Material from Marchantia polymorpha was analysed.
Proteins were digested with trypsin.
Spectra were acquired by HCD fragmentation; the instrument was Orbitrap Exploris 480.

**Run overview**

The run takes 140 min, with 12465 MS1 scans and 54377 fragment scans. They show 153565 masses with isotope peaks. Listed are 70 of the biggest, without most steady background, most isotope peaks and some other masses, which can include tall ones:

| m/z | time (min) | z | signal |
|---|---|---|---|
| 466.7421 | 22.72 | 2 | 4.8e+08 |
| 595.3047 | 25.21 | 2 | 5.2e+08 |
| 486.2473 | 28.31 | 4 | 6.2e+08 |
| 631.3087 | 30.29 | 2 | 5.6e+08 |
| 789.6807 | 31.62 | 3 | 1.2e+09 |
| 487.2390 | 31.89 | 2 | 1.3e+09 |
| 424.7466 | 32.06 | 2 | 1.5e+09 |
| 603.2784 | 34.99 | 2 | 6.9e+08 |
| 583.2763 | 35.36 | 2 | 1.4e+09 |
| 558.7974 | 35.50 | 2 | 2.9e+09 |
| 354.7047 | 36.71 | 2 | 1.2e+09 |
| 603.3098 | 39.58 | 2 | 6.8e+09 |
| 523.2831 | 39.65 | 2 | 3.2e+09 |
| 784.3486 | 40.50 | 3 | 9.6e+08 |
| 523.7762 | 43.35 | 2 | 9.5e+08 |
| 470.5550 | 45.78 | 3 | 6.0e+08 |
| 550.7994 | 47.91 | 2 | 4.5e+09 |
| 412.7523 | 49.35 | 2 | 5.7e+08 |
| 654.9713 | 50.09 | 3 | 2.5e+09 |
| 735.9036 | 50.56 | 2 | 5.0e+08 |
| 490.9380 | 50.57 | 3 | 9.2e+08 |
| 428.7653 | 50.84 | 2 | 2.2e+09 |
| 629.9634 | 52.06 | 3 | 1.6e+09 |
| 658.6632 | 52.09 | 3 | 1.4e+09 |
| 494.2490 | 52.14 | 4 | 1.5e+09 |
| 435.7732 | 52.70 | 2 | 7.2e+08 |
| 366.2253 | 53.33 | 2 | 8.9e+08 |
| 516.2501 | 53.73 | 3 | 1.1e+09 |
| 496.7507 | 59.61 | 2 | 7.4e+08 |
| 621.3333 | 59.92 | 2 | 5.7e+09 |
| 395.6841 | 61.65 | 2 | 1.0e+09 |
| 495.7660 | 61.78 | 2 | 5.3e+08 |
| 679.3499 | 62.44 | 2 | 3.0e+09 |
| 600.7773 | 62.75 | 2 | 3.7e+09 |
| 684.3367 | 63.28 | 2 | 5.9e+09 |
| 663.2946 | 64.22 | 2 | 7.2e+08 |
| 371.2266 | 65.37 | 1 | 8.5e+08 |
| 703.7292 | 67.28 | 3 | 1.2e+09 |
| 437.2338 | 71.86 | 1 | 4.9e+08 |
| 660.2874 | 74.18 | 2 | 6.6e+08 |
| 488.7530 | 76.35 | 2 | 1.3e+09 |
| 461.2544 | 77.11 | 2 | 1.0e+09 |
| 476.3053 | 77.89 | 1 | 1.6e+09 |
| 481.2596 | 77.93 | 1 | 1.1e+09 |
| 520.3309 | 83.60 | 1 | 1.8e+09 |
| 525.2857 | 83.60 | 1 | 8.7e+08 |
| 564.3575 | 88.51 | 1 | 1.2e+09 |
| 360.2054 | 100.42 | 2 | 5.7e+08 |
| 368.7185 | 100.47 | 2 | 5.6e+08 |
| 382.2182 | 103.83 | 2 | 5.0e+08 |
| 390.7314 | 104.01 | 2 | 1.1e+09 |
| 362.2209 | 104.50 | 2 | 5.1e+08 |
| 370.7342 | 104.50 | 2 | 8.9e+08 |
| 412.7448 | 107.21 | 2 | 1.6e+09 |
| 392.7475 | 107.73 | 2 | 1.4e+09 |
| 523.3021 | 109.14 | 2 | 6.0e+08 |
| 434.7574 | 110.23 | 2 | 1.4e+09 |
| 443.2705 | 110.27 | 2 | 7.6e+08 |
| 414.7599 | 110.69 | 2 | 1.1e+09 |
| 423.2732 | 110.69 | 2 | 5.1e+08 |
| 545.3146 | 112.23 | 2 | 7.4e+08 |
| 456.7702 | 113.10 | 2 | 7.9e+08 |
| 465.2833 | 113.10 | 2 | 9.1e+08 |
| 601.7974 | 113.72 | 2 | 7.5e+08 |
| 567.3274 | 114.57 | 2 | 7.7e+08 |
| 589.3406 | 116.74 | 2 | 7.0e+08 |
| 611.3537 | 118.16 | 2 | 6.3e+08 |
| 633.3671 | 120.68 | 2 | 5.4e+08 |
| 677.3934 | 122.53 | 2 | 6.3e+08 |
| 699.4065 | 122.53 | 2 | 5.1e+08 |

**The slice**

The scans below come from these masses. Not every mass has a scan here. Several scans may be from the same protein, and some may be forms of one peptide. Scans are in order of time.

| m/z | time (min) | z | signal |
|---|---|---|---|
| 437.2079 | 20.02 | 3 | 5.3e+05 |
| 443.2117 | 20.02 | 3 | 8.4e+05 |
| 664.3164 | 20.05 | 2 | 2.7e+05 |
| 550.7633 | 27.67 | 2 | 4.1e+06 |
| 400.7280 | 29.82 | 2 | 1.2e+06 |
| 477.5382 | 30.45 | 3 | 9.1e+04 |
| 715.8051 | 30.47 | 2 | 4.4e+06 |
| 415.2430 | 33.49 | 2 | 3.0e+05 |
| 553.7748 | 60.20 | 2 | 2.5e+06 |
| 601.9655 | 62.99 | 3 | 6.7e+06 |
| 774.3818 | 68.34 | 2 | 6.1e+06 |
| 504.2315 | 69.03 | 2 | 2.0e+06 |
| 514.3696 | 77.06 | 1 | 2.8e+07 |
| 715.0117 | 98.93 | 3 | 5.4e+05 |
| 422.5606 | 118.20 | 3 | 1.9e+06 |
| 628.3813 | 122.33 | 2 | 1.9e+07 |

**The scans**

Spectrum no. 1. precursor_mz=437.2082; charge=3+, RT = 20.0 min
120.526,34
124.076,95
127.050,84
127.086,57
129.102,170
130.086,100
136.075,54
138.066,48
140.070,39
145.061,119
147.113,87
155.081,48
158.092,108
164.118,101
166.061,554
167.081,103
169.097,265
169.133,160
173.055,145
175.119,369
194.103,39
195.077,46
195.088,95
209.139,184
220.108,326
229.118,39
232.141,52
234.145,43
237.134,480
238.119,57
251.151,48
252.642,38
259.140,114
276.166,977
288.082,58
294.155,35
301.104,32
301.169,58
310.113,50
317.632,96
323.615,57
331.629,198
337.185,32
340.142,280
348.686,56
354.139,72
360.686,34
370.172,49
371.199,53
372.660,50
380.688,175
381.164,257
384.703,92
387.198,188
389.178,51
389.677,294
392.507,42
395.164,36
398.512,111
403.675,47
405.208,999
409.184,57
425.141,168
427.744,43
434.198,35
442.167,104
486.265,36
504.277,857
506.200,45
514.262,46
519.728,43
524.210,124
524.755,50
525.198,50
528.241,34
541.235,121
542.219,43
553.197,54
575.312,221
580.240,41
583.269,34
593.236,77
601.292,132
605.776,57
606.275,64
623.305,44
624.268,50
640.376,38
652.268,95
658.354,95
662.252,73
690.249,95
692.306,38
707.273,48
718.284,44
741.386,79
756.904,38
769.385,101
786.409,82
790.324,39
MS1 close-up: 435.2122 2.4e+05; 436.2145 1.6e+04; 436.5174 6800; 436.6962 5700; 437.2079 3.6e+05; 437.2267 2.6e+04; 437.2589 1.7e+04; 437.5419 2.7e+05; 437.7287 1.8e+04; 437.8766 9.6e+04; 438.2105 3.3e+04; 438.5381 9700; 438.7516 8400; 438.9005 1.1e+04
Proposed peptide: VHGDDQT(-h2o)AVETR, probability 90%
Labelled peaks:
127.086,internal T(-h2o)A-CO
145.061,internal GD-CO
155.081,internal T(-h2o)A
158.092,y1-NH3
173.055,internal GD
175.119,y1
194.103,y3-H2O(2+)
195.088,internal HG
209.139,a2
229.118,internal VE
237.134,b2
252.642,y4(2+)
259.140,y2-NH3
276.166,y2
288.082,internal GDD
294.155,b3
310.113,internal HGD
317.632,b6-H2O(2+)
384.703,y7-H2O(2+)
387.198,y3-H2O
395.164,b8-NH3(2+)
403.675,b8(2+)
405.208,y3
409.184,b4
425.141,internal HGDD
486.265,y4-H2O
504.277,y4
506.200,b5-H2O
524.210,b5
528.241,y10-H2O(2+)
575.312,y5
605.776,y11(2+)
606.275,y11(2+) 13C
624.268,a6
652.268,b6
658.354,y6
718.284,b7-NH3
769.385,y7-NH3
786.409,y7

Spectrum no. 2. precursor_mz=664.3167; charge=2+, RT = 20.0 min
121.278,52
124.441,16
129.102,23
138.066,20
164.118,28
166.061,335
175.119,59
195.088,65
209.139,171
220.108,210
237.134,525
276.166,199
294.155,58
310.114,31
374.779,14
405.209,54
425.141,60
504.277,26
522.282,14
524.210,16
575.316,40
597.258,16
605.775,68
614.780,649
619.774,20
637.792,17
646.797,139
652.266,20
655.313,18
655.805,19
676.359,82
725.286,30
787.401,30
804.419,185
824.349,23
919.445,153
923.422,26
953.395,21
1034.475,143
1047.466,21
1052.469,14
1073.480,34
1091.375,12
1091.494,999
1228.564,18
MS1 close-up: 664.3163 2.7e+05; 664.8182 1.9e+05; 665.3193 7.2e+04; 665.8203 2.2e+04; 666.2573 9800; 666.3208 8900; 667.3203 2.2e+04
Relative to scan 1, this peptide measures about 18.02 Da heavier. Shared peaks include that scan's b3, b5, b6, y1, y2, y3, y4 and y5. Moved by the same mass, divided by the ion's charge: that scan's y6 to 676.359, y7 to 804.419, y11(2+) to 614.780.
Proposed peptide: VHGDDQTAVETR, probability 99%
Labelled peaks:
175.119,y1
195.088,internal HG
209.139,a2
237.134,b2
276.166,y2
294.155,b3
310.114,internal HGD
405.209,y3
425.141,internal HGDD
504.277,y4
524.210,b5
575.316,y5
605.775,y11-H2O(2+)
614.780,y11(2+)
652.266,b6
655.313,precursor-H2O(2+)
655.805,precursor-NH3(2+)
676.359,y6
787.401,y7-NH3
804.419,y7
824.349,b8
919.445,y8
923.422,b9
1034.475,y9
1052.469,b10
1073.480,y10-H2O
1091.494,y10
1228.564,y11

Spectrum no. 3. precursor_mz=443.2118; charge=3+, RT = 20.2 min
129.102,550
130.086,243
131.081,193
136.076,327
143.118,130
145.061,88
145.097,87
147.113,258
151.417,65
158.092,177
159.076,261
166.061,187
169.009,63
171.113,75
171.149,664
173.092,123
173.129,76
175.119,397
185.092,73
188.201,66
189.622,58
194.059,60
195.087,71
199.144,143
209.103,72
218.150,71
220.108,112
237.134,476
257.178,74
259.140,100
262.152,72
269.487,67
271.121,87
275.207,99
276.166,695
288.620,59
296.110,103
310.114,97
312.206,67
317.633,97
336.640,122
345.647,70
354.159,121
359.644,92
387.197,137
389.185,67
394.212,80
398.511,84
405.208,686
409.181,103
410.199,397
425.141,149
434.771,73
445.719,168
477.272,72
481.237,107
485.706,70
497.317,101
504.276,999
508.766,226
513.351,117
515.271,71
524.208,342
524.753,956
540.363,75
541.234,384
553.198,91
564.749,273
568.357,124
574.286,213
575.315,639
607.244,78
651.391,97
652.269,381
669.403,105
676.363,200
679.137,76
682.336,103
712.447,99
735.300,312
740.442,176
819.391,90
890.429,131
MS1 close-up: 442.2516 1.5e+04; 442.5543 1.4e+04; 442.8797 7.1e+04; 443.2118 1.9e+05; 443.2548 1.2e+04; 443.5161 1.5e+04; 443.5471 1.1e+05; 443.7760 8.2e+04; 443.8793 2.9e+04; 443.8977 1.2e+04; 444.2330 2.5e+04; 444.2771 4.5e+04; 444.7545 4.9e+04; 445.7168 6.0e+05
Same neutral mass as scan 2, at another charge and at about the same time. Recurring here: that scan's b5, b6, y1, y2, y3, y4, y5 and y6.
Proposed peptide: VHGDDQTAVETR, probability 99%
Labelled peaks:
158.092,y1-NH3
175.119,y1
237.134,b2
259.140,y2-NH3
276.166,y2
310.114,internal HGD
317.633,b6-H2O(2+)
387.197,y3-H2O
405.208,y3
409.181,b4
425.141,internal HGDD
504.276,y4
524.208,b5
575.315,y5
652.269,b6
676.363,y6
735.300,b7-H2O

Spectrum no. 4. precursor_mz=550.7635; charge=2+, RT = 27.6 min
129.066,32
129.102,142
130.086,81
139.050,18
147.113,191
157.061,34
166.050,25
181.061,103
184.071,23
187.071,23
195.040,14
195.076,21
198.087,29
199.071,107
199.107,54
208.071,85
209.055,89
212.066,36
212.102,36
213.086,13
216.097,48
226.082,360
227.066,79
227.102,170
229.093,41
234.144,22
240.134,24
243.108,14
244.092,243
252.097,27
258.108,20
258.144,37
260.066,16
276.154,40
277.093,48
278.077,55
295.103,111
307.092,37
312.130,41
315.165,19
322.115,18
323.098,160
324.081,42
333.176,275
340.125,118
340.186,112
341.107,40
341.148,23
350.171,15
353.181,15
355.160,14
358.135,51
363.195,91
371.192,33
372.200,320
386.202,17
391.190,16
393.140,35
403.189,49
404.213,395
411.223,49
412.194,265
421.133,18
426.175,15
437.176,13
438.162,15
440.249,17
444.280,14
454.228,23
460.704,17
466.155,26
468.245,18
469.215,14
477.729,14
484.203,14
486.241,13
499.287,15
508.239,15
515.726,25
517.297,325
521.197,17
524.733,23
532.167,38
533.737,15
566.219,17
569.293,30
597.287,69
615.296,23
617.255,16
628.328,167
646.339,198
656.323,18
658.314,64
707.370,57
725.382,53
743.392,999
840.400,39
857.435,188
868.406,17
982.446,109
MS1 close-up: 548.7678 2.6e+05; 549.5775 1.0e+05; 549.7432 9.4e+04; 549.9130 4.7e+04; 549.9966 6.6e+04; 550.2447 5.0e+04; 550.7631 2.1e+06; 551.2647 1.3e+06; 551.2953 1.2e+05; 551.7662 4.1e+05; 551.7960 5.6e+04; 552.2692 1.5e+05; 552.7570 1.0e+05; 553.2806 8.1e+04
Proposed peptide: ENNPELAGEK, probability 99%
Labelled peaks:
129.066,internal AG
129.102,y1-H2O
130.086,y1-NH3
147.113,y1
187.071,internal GE
199.107,internal PE-CO
212.102,internal NP
216.097,a2
226.082,b2-H2O
227.066,b2-NH3
227.102,internal PE
229.093,internal NN
244.092,b2
258.108,internal AGE
258.144,y2-H2O
276.154,y2
315.165,y3-H2O
333.176,y3
340.125,b3-H2O
340.186,internal PEL
341.107,b3-NH3
341.148,internal NPE
358.135,b3
363.195,y7-H2O(2+)
371.192,internal ELAG
372.200,y7(2+)
386.202,y4-H2O
404.213,y4
411.223,internal PELA
437.176,b4-H2O
438.162,b4-NH3
454.228,internal NPEL
468.245,internal PELAG
477.729,y9-NH3(2+)
486.241,y9(2+)
499.287,y5-H2O
517.297,y5
566.219,b5-H2O
597.287,internal PELAGE
628.328,y6-H2O
646.339,y6
725.382,y7-H2O
743.392,y7
840.400,y8-NH3
857.435,y8

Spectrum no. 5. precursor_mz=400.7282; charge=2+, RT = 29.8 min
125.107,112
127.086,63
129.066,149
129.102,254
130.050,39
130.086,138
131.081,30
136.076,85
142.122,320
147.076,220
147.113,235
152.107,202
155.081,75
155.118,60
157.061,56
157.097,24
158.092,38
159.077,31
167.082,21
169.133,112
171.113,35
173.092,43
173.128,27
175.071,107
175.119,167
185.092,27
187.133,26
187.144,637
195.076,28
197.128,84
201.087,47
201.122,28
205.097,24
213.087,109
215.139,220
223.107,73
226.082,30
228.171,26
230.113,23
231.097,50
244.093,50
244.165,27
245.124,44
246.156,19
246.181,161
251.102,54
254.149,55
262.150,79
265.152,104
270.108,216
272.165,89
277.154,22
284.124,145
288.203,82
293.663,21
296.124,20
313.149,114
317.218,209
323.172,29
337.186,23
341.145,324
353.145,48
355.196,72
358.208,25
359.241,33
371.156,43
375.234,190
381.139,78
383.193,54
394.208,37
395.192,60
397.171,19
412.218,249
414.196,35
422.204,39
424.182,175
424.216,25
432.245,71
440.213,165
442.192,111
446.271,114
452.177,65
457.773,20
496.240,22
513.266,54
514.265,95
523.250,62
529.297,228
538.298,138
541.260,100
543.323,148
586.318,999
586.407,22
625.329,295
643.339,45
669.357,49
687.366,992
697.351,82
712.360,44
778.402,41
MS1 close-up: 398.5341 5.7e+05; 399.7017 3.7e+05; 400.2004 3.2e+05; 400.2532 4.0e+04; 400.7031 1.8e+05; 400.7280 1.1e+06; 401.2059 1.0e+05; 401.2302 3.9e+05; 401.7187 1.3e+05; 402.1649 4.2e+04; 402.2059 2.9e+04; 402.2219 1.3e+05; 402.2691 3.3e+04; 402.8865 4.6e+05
Proposed peptide: LTGPDAVK, probability 99%
Labelled peaks:
129.102,y1-H2O
130.086,y1-NH3
147.113,y1
187.144,a2
197.128,b2-H2O
215.139,b2
228.171,y2-H2O
244.165,a3
246.181,y2
254.149,b3-H2O
265.152,y5(2+)
270.108,internal GPD
284.124,internal PDA
293.663,y6(2+)
317.218,y3
341.145,internal GPDA
371.156,internal TGPD
383.193,internal PDAV
432.245,y4
529.297,y5
586.318,y6
669.357,y7-H2O
687.366,y7

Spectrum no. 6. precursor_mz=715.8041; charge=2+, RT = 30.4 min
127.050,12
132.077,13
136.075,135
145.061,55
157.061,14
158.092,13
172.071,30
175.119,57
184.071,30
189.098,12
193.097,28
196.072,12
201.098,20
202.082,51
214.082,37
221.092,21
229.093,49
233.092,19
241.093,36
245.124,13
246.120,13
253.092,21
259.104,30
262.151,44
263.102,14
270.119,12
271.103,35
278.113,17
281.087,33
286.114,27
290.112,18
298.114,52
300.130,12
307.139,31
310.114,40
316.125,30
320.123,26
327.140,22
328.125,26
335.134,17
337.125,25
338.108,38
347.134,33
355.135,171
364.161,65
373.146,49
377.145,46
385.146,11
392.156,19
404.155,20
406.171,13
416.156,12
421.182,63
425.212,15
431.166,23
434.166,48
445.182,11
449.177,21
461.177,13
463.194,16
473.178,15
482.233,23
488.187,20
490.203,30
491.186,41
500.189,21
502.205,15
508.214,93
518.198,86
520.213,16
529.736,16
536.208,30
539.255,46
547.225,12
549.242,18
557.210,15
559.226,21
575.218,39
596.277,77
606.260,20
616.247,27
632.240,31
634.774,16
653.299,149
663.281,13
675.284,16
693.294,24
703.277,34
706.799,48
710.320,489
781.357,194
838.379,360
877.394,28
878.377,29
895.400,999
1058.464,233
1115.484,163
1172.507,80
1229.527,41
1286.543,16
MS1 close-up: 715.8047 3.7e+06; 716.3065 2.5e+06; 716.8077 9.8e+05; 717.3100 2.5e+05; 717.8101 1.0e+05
Proposed peptide: SGGGGGYGGAGGGGGYSR, probability 99%
Labelled peaks:
127.050,b2-H2O
136.075,Y immonium
145.061,b2
158.092,y1-NH3
172.071,internal GGG
175.119,y1
184.071,b3-H2O
193.097,internal GY-CO
202.082,b3
221.092,internal GY
229.093,internal GGGG
241.093,b4-H2O
245.124,y2-NH3
259.104,b4
262.151,y2
278.113,internal GGY
298.114,b5-H2O
316.125,b5
335.134,internal GGGY
355.135,b6-H2O
373.146,b6
425.212,y3
482.233,y4
508.214,a7
518.198,b7-H2O
529.736,y12(2+)
536.208,b7
539.255,y5
549.242,y13-H2O(2+)
575.218,b8-H2O
596.277,y6
606.260,y15-H2O(2+)
632.240,b9-H2O
634.774,y16-H2O(2+)
653.299,y7
663.281,y17-H2O(2+)
693.294,y8-NH3
703.277,b10-H2O
706.799,precursor-H2O(2+)
710.320,y8
781.357,y9
838.379,y10
877.394,y11-H2O
878.377,y11-NH3
895.400,y11
1058.464,y12
1115.484,y13
1172.507,y14
1229.527,y15
1286.543,y16

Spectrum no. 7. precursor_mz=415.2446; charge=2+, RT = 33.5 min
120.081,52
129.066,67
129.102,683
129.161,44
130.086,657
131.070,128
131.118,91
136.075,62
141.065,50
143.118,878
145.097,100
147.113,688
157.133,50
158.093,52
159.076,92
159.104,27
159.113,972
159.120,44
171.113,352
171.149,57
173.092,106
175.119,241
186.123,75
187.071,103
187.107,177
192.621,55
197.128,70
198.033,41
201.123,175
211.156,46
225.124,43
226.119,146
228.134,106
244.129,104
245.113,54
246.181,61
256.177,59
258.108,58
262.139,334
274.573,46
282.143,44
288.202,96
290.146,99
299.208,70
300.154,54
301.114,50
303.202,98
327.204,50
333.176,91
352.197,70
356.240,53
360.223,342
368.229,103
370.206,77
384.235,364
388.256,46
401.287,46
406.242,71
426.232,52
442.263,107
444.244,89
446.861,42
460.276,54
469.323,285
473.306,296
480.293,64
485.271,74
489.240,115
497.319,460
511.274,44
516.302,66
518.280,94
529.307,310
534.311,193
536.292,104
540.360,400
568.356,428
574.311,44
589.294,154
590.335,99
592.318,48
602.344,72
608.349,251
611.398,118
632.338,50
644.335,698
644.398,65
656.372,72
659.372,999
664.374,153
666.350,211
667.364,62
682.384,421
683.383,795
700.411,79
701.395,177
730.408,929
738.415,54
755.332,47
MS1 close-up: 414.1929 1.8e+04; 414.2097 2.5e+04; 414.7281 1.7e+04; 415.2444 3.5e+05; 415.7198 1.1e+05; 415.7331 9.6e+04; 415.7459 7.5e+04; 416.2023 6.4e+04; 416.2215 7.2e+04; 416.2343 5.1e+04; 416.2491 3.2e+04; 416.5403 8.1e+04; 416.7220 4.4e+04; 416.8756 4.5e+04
Proposed peptide: VAGELGGVK, probability 90%
Labelled peaks:
129.102,y1-H2O
130.086,y1-NH3
143.118,a2
147.113,y1
171.113,b2
228.134,b3
246.181,y2
258.108,internal AGE
282.143,internal GEL-H2O
300.154,internal GEL
303.202,y3
327.204,internal LGGV
360.223,y4
473.306,y5
602.344,y6
659.372,y7
730.408,y8

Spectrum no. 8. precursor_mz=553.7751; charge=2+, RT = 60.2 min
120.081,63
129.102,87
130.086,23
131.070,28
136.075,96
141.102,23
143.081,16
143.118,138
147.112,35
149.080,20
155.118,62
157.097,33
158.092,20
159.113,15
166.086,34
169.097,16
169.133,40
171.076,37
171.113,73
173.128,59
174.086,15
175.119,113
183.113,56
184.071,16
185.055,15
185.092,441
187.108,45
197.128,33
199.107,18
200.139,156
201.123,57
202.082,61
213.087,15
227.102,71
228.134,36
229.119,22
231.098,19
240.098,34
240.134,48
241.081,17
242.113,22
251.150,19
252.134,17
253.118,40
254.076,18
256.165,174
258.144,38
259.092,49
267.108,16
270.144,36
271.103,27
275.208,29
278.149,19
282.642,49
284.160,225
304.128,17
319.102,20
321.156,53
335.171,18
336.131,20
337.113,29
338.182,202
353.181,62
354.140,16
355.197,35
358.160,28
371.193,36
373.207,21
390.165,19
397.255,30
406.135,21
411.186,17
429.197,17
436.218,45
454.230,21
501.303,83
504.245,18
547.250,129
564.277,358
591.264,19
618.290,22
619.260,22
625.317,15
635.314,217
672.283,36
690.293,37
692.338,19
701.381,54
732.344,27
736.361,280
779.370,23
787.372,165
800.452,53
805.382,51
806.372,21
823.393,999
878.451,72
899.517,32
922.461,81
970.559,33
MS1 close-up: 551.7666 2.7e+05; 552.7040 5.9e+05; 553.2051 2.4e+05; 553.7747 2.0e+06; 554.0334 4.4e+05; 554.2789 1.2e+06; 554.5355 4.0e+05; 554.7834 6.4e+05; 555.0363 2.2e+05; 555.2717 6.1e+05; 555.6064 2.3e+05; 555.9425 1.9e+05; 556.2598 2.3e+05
Proposed peptide: (ac)-AAVSTAPEYR, probability 99%
Labelled peaks:
136.075,Y immonium
141.102,internal AP-CO
143.118,internal AV-CO
157.097,a2
158.092,y1-NH3
159.113,internal VS-CO
169.097,internal AP
171.113,internal AV
175.119,y1
185.092,b2
187.108,internal VS
199.107,internal PE-CO
227.102,internal PE
240.134,internal AVS-H2O
252.134,internal TAP-H2O
256.165,a3
258.144,internal AVS
270.144,internal TAP
284.160,b3
321.156,y2-NH3
338.182,y2
353.181,b4-H2O
371.193,b4
390.165,internal PEY
454.230,b5-H2O
547.250,y4-NH3
564.277,y4
618.290,y5-NH3
635.314,y5
736.361,y6
805.382,y7-H2O
806.372,y7-NH3
823.393,y7
922.461,y8

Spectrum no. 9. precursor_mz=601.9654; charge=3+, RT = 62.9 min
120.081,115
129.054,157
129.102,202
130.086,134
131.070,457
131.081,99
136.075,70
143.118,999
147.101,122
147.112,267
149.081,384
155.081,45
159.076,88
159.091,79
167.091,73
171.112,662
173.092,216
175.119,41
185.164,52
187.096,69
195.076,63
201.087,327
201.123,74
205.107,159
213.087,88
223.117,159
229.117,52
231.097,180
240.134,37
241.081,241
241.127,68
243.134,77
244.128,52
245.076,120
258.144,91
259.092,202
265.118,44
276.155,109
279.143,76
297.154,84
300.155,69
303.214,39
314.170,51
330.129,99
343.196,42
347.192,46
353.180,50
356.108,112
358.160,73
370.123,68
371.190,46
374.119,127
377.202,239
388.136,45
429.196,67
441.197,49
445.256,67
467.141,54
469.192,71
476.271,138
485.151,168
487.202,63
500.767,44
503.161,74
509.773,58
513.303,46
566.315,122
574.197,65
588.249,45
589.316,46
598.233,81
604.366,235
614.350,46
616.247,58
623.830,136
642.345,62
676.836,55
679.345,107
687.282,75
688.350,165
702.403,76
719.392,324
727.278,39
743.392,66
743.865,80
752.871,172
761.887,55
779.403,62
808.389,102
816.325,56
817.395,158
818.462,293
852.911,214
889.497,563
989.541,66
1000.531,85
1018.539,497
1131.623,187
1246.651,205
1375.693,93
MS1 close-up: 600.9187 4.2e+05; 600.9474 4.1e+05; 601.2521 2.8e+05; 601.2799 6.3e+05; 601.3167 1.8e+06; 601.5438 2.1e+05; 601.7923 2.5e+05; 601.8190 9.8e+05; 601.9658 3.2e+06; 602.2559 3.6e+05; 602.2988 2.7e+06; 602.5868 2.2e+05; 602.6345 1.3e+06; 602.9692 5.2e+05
Proposed peptide: VAEEEDLEAVDKVTEK, probability 99%
Labelled peaks:
129.102,y1-H2O
130.086,y1-NH3
143.118,a2
147.112,y1
171.112,b2
173.092,internal AE-CO
201.087,internal AE
201.123,internal VT
213.087,internal TE-H2O
229.117,internal DL
231.097,internal TE
241.081,internal EE-H2O
243.134,internal LE
244.128,internal DK
245.076,internal ED
258.144,y2-H2O
259.092,internal EE
276.155,y2
300.155,b3
314.170,internal LEA
330.129,internal AEE
343.196,internal VDK
356.108,internal EED-H2O
358.160,internal EDL
370.123,internal EEE-H2O
374.119,internal EED
377.202,y3
388.136,internal EEE
429.196,b4
445.256,y8(2+)
476.271,y4
487.202,internal EEDL
500.767,y9-H2O(2+)
503.161,internal EEED
509.773,y9(2+)
566.315,y10(2+)
604.366,y5
623.830,y11(2+)
679.345,y12-H2O(2+)
688.350,y12(2+)
719.392,y6
743.865,y13-H2O(2+)
752.871,y13(2+)
808.389,y14-H2O(2+)
817.395,y14(2+)
818.462,y7
852.911,y15(2+)
889.497,y8
1000.531,y9-H2O
1018.539,y9
1131.623,y10
1246.651,y11
1375.693,y12

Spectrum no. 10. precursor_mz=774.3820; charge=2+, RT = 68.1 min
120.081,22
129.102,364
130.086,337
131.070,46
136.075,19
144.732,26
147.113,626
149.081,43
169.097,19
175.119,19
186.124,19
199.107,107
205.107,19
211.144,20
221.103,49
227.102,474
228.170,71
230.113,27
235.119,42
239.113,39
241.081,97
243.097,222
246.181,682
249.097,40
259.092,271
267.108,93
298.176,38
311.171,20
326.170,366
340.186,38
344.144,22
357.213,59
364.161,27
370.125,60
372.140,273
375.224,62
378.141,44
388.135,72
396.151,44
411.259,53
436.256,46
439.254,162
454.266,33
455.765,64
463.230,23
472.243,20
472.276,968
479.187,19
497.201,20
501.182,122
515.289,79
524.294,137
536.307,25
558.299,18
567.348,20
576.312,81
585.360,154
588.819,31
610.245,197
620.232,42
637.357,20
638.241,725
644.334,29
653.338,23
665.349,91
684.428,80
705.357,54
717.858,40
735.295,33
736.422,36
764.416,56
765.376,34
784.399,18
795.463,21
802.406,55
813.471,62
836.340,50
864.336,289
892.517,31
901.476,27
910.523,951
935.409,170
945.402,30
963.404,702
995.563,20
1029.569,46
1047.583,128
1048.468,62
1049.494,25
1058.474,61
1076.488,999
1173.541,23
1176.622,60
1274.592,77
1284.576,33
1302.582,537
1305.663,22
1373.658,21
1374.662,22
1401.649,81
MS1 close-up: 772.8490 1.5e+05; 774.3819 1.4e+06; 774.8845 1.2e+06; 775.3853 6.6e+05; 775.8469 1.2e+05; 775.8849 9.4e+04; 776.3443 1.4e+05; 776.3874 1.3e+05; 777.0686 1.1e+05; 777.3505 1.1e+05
Proposed peptide: (ac)-AEEEHPEVLPEVK, probability 99%
Labelled peaks:
129.102,y1-H2O
130.086,y1-NH3
147.113,y1
199.107,internal PE-CO
211.144,internal LP
227.102,internal PE
228.170,y2-H2O
235.119,internal HP
239.113,internal EH-CO
241.081,internal EE-H2O
243.097,b2
246.181,y2
249.097,internal EH-H2O
259.092,internal EE
267.108,internal EH
326.170,internal PEV
340.186,internal LPE
344.144,a3
357.213,y3-H2O
364.161,internal EHP
370.125,internal EEE-H2O
372.140,b3
375.224,y3
378.141,internal EEH-H2O
388.135,internal EEE
396.151,internal EEH
439.254,internal PEVL
454.266,y4-H2O
455.765,y8(2+)
463.230,internal HPEV
472.276,y4
501.182,b4
515.289,y9-H2O(2+)
524.294,y9(2+)
536.307,internal PEVLP
567.348,y5-H2O
585.360,y5
588.819,y10(2+)
610.245,a5
620.232,b5-H2O
638.241,b5
644.334,y11-H2O(2+)
653.338,y11(2+)
665.349,internal PEVLPE
684.428,y6
717.858,y12(2+)
735.295,b6
765.376,precursor-H2O(2+)
795.463,y7-H2O
813.471,y7
836.340,a7
864.336,b7
892.517,y8-H2O
910.523,y8
935.409,a8
945.402,b8-H2O
963.404,b8
1029.569,y9-H2O
1047.583,y9
1058.474,b9-H2O
1076.488,b9
1173.541,b10
1176.622,y10
1274.592,a11
1284.576,b11-H2O
1302.582,b11
1305.663,y11
1373.658,a12
1374.662,a12 13C
1401.649,b12

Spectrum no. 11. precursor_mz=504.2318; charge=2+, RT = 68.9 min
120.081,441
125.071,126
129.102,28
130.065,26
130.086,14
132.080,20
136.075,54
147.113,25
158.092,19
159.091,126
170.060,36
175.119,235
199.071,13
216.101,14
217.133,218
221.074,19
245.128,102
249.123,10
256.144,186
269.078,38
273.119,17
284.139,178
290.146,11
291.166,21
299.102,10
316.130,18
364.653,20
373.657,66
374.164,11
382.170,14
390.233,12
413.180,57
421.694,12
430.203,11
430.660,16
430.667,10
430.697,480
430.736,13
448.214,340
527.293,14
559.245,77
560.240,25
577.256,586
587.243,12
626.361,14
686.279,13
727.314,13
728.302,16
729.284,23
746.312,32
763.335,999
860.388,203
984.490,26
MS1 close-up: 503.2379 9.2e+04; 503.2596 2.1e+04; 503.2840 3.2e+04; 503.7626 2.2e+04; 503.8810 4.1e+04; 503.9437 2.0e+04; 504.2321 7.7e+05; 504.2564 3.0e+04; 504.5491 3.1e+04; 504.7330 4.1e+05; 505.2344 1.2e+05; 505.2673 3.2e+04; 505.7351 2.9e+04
Proposed peptide: FPWEGTDR, probability 99%
Labelled peaks:
120.081,F immonium
158.092,y1-NH3
159.091,W immonium
175.119,y1
217.133,a2
245.128,b2
256.144,internal PW-CO
273.119,y2-NH3
284.139,internal PW
290.146,y2
316.130,internal WE
373.657,y6-NH3(2+)
374.164,y3-NH3
382.170,y6(2+)
413.180,internal PWE
421.694,y7-H2O(2+)
430.203,y4-H2O
430.697,y7(2+)
448.214,y4
559.245,y5-H2O
577.256,y5
686.279,internal PWEGTD
746.312,y6-NH3
763.335,y6
860.388,y7

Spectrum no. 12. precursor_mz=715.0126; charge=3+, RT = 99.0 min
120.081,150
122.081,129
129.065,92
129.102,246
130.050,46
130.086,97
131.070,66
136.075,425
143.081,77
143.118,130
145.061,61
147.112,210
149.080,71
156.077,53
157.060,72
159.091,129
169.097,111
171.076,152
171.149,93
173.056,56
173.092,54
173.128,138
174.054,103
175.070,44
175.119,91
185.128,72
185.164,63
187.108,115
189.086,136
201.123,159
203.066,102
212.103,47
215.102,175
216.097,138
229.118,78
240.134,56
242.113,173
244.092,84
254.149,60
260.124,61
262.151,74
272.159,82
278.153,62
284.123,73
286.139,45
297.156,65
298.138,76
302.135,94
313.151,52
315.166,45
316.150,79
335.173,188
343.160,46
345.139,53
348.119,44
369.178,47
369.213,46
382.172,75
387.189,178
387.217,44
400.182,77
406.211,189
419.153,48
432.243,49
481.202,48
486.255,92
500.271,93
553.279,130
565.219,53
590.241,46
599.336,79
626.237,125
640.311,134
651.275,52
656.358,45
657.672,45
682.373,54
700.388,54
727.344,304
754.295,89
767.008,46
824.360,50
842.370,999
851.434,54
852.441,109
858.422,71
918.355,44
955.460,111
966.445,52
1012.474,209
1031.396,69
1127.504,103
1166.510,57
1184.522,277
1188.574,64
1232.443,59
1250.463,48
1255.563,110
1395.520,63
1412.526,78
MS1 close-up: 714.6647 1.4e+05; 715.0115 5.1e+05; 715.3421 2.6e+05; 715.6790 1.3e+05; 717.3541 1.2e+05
Proposed peptide: VDSLALTSTAGDGIDSSFAGMK, probability 99%
Labelled peaks:
120.081,F immonium
129.065,internal AG
129.102,y1-H2O
130.086,y1-NH3
145.061,internal GD-CO
147.112,y1
157.060,internal SS-H2O
171.076,internal TS-H2O
173.056,internal GD
173.092,internal TA
173.128,internal SL-CO
175.070,internal SS
185.128,internal LA
187.108,a2
189.086,internal TS
201.123,internal SL
203.066,internal DS
215.102,b2
229.118,internal ID
242.113,internal STA-H2O
244.092,internal AGD
254.149,internal SLA-H2O
260.124,internal STA
272.159,internal SLA
278.153,y2
284.123,b3-H2O
286.139,internal DGI
298.138,internal DSL-H2O
302.135,b3
316.150,internal DSL
335.173,y3
343.160,internal GDGI
345.139,internal TAGD
387.189,internal DSLA
406.211,y4
486.255,b5
553.279,y5
599.336,b6
640.311,y6
682.373,b7-H2O
700.388,b7
727.344,y7
824.360,y8-H2O
842.370,y8
955.460,y9
1012.474,y10
1127.504,y11
1166.510,y12-H2O
1184.522,y12
1188.574,b13
1255.563,y13

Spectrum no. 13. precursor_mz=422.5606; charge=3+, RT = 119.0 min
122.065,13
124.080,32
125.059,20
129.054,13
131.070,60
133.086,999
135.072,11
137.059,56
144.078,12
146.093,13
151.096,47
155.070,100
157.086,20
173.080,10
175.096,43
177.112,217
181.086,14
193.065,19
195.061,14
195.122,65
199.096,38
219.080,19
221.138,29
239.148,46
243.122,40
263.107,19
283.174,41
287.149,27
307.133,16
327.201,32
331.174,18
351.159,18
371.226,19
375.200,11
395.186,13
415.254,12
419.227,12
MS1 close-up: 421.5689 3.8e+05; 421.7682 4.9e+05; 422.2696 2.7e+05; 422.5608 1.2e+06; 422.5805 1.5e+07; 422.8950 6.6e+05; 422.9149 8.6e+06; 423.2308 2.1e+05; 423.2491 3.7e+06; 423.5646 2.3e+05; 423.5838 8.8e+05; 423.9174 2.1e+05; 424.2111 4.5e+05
Proposed peptide: none found

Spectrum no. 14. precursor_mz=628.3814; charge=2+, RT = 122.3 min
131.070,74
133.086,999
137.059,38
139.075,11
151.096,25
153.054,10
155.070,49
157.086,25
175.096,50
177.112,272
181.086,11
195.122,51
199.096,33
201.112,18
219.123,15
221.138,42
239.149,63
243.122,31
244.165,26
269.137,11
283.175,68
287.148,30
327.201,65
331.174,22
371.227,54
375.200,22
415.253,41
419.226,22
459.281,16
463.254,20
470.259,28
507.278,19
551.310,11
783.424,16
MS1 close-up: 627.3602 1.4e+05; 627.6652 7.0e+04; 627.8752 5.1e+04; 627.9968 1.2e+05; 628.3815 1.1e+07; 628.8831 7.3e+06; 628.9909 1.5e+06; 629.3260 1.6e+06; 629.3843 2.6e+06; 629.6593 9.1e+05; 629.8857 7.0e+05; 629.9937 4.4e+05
Proposed peptide: unassigned

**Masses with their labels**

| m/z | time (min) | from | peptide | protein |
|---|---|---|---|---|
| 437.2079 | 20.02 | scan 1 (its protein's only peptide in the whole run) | VHGDDQT(-h2o)AVETR | non-specific serine/threonine protein kinase (A0A176WC02) (rests on one peptide) |
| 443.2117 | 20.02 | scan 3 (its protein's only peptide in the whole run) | VHGDDQTAVETR | non-specific serine/threonine protein kinase (A0A176WC02) (rests on one peptide) |
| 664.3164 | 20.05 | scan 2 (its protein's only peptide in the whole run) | VHGDDQTAVETR | non-specific serine/threonine protein kinase (A0A176WC02) (rests on one peptide) |
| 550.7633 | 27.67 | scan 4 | ENNPELAGEK | Eukaryotic translation initiation factor 2 subunit beta (A0A176VPK6) |
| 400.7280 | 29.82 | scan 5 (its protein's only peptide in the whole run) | LTGPDAVK | Uncharacterized protein (A0AAF6BAG4) (rests on one peptide) |
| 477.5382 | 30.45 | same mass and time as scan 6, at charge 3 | SGGGGGYGGAGGGGGYSR | RRM domain-containing protein (A0A2R6WPF3) |
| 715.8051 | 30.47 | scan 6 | SGGGGGYGGAGGGGGYSR | RRM domain-containing protein (A0A2R6WPF3) |
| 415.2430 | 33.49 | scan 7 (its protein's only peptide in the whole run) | VAGELGGVK | HRDC domain-containing protein (A0A176WMV8) (rests on one peptide) |
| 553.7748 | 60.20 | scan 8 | (ac)-AAVSTAPEYR | RRM domain-containing protein (A0A2R6WPF3) |
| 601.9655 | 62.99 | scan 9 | VAEEEDLEAVDKVTEK | Eukaryotic translation initiation factor 2 subunit beta (A0A176VPK6) |
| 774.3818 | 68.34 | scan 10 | (ac)-AEEEHPEVLPEVK | Eukaryotic translation initiation factor 2 subunit beta (A0A176VPK6) |
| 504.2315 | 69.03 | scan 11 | FPWEGTDR | Eukaryotic translation initiation factor 2 subunit beta (A0A176VPK6) |
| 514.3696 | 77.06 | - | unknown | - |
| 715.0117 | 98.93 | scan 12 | VDSLALTSTAGDGIDSSFAGMK | Eukaryotic translation initiation factor 2 subunit beta (A0A176VPK6) |
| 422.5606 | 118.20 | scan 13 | unknown | - |
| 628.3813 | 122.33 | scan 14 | likely a PEG-type polymer or detergent, one of a series 44.026 Da apart in neutral mass | - |

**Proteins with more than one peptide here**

- Scans 4, 9, 10, 11 and 12: 5 peptides of Eukaryotic translation initiation factor 2 subunit beta (AXG93_1024s1010, A0A176VPK6). These scans cover residues 2-14, 38-75, 122-129 and 146-155 of its 285 residues.
- Scans 6 and 8: 2 peptides of RRM domain-containing protein (MARPO_0069s0062, A0A2R6WPF3). These scans cover residues 2-11 and 104-121 of its 186 residues.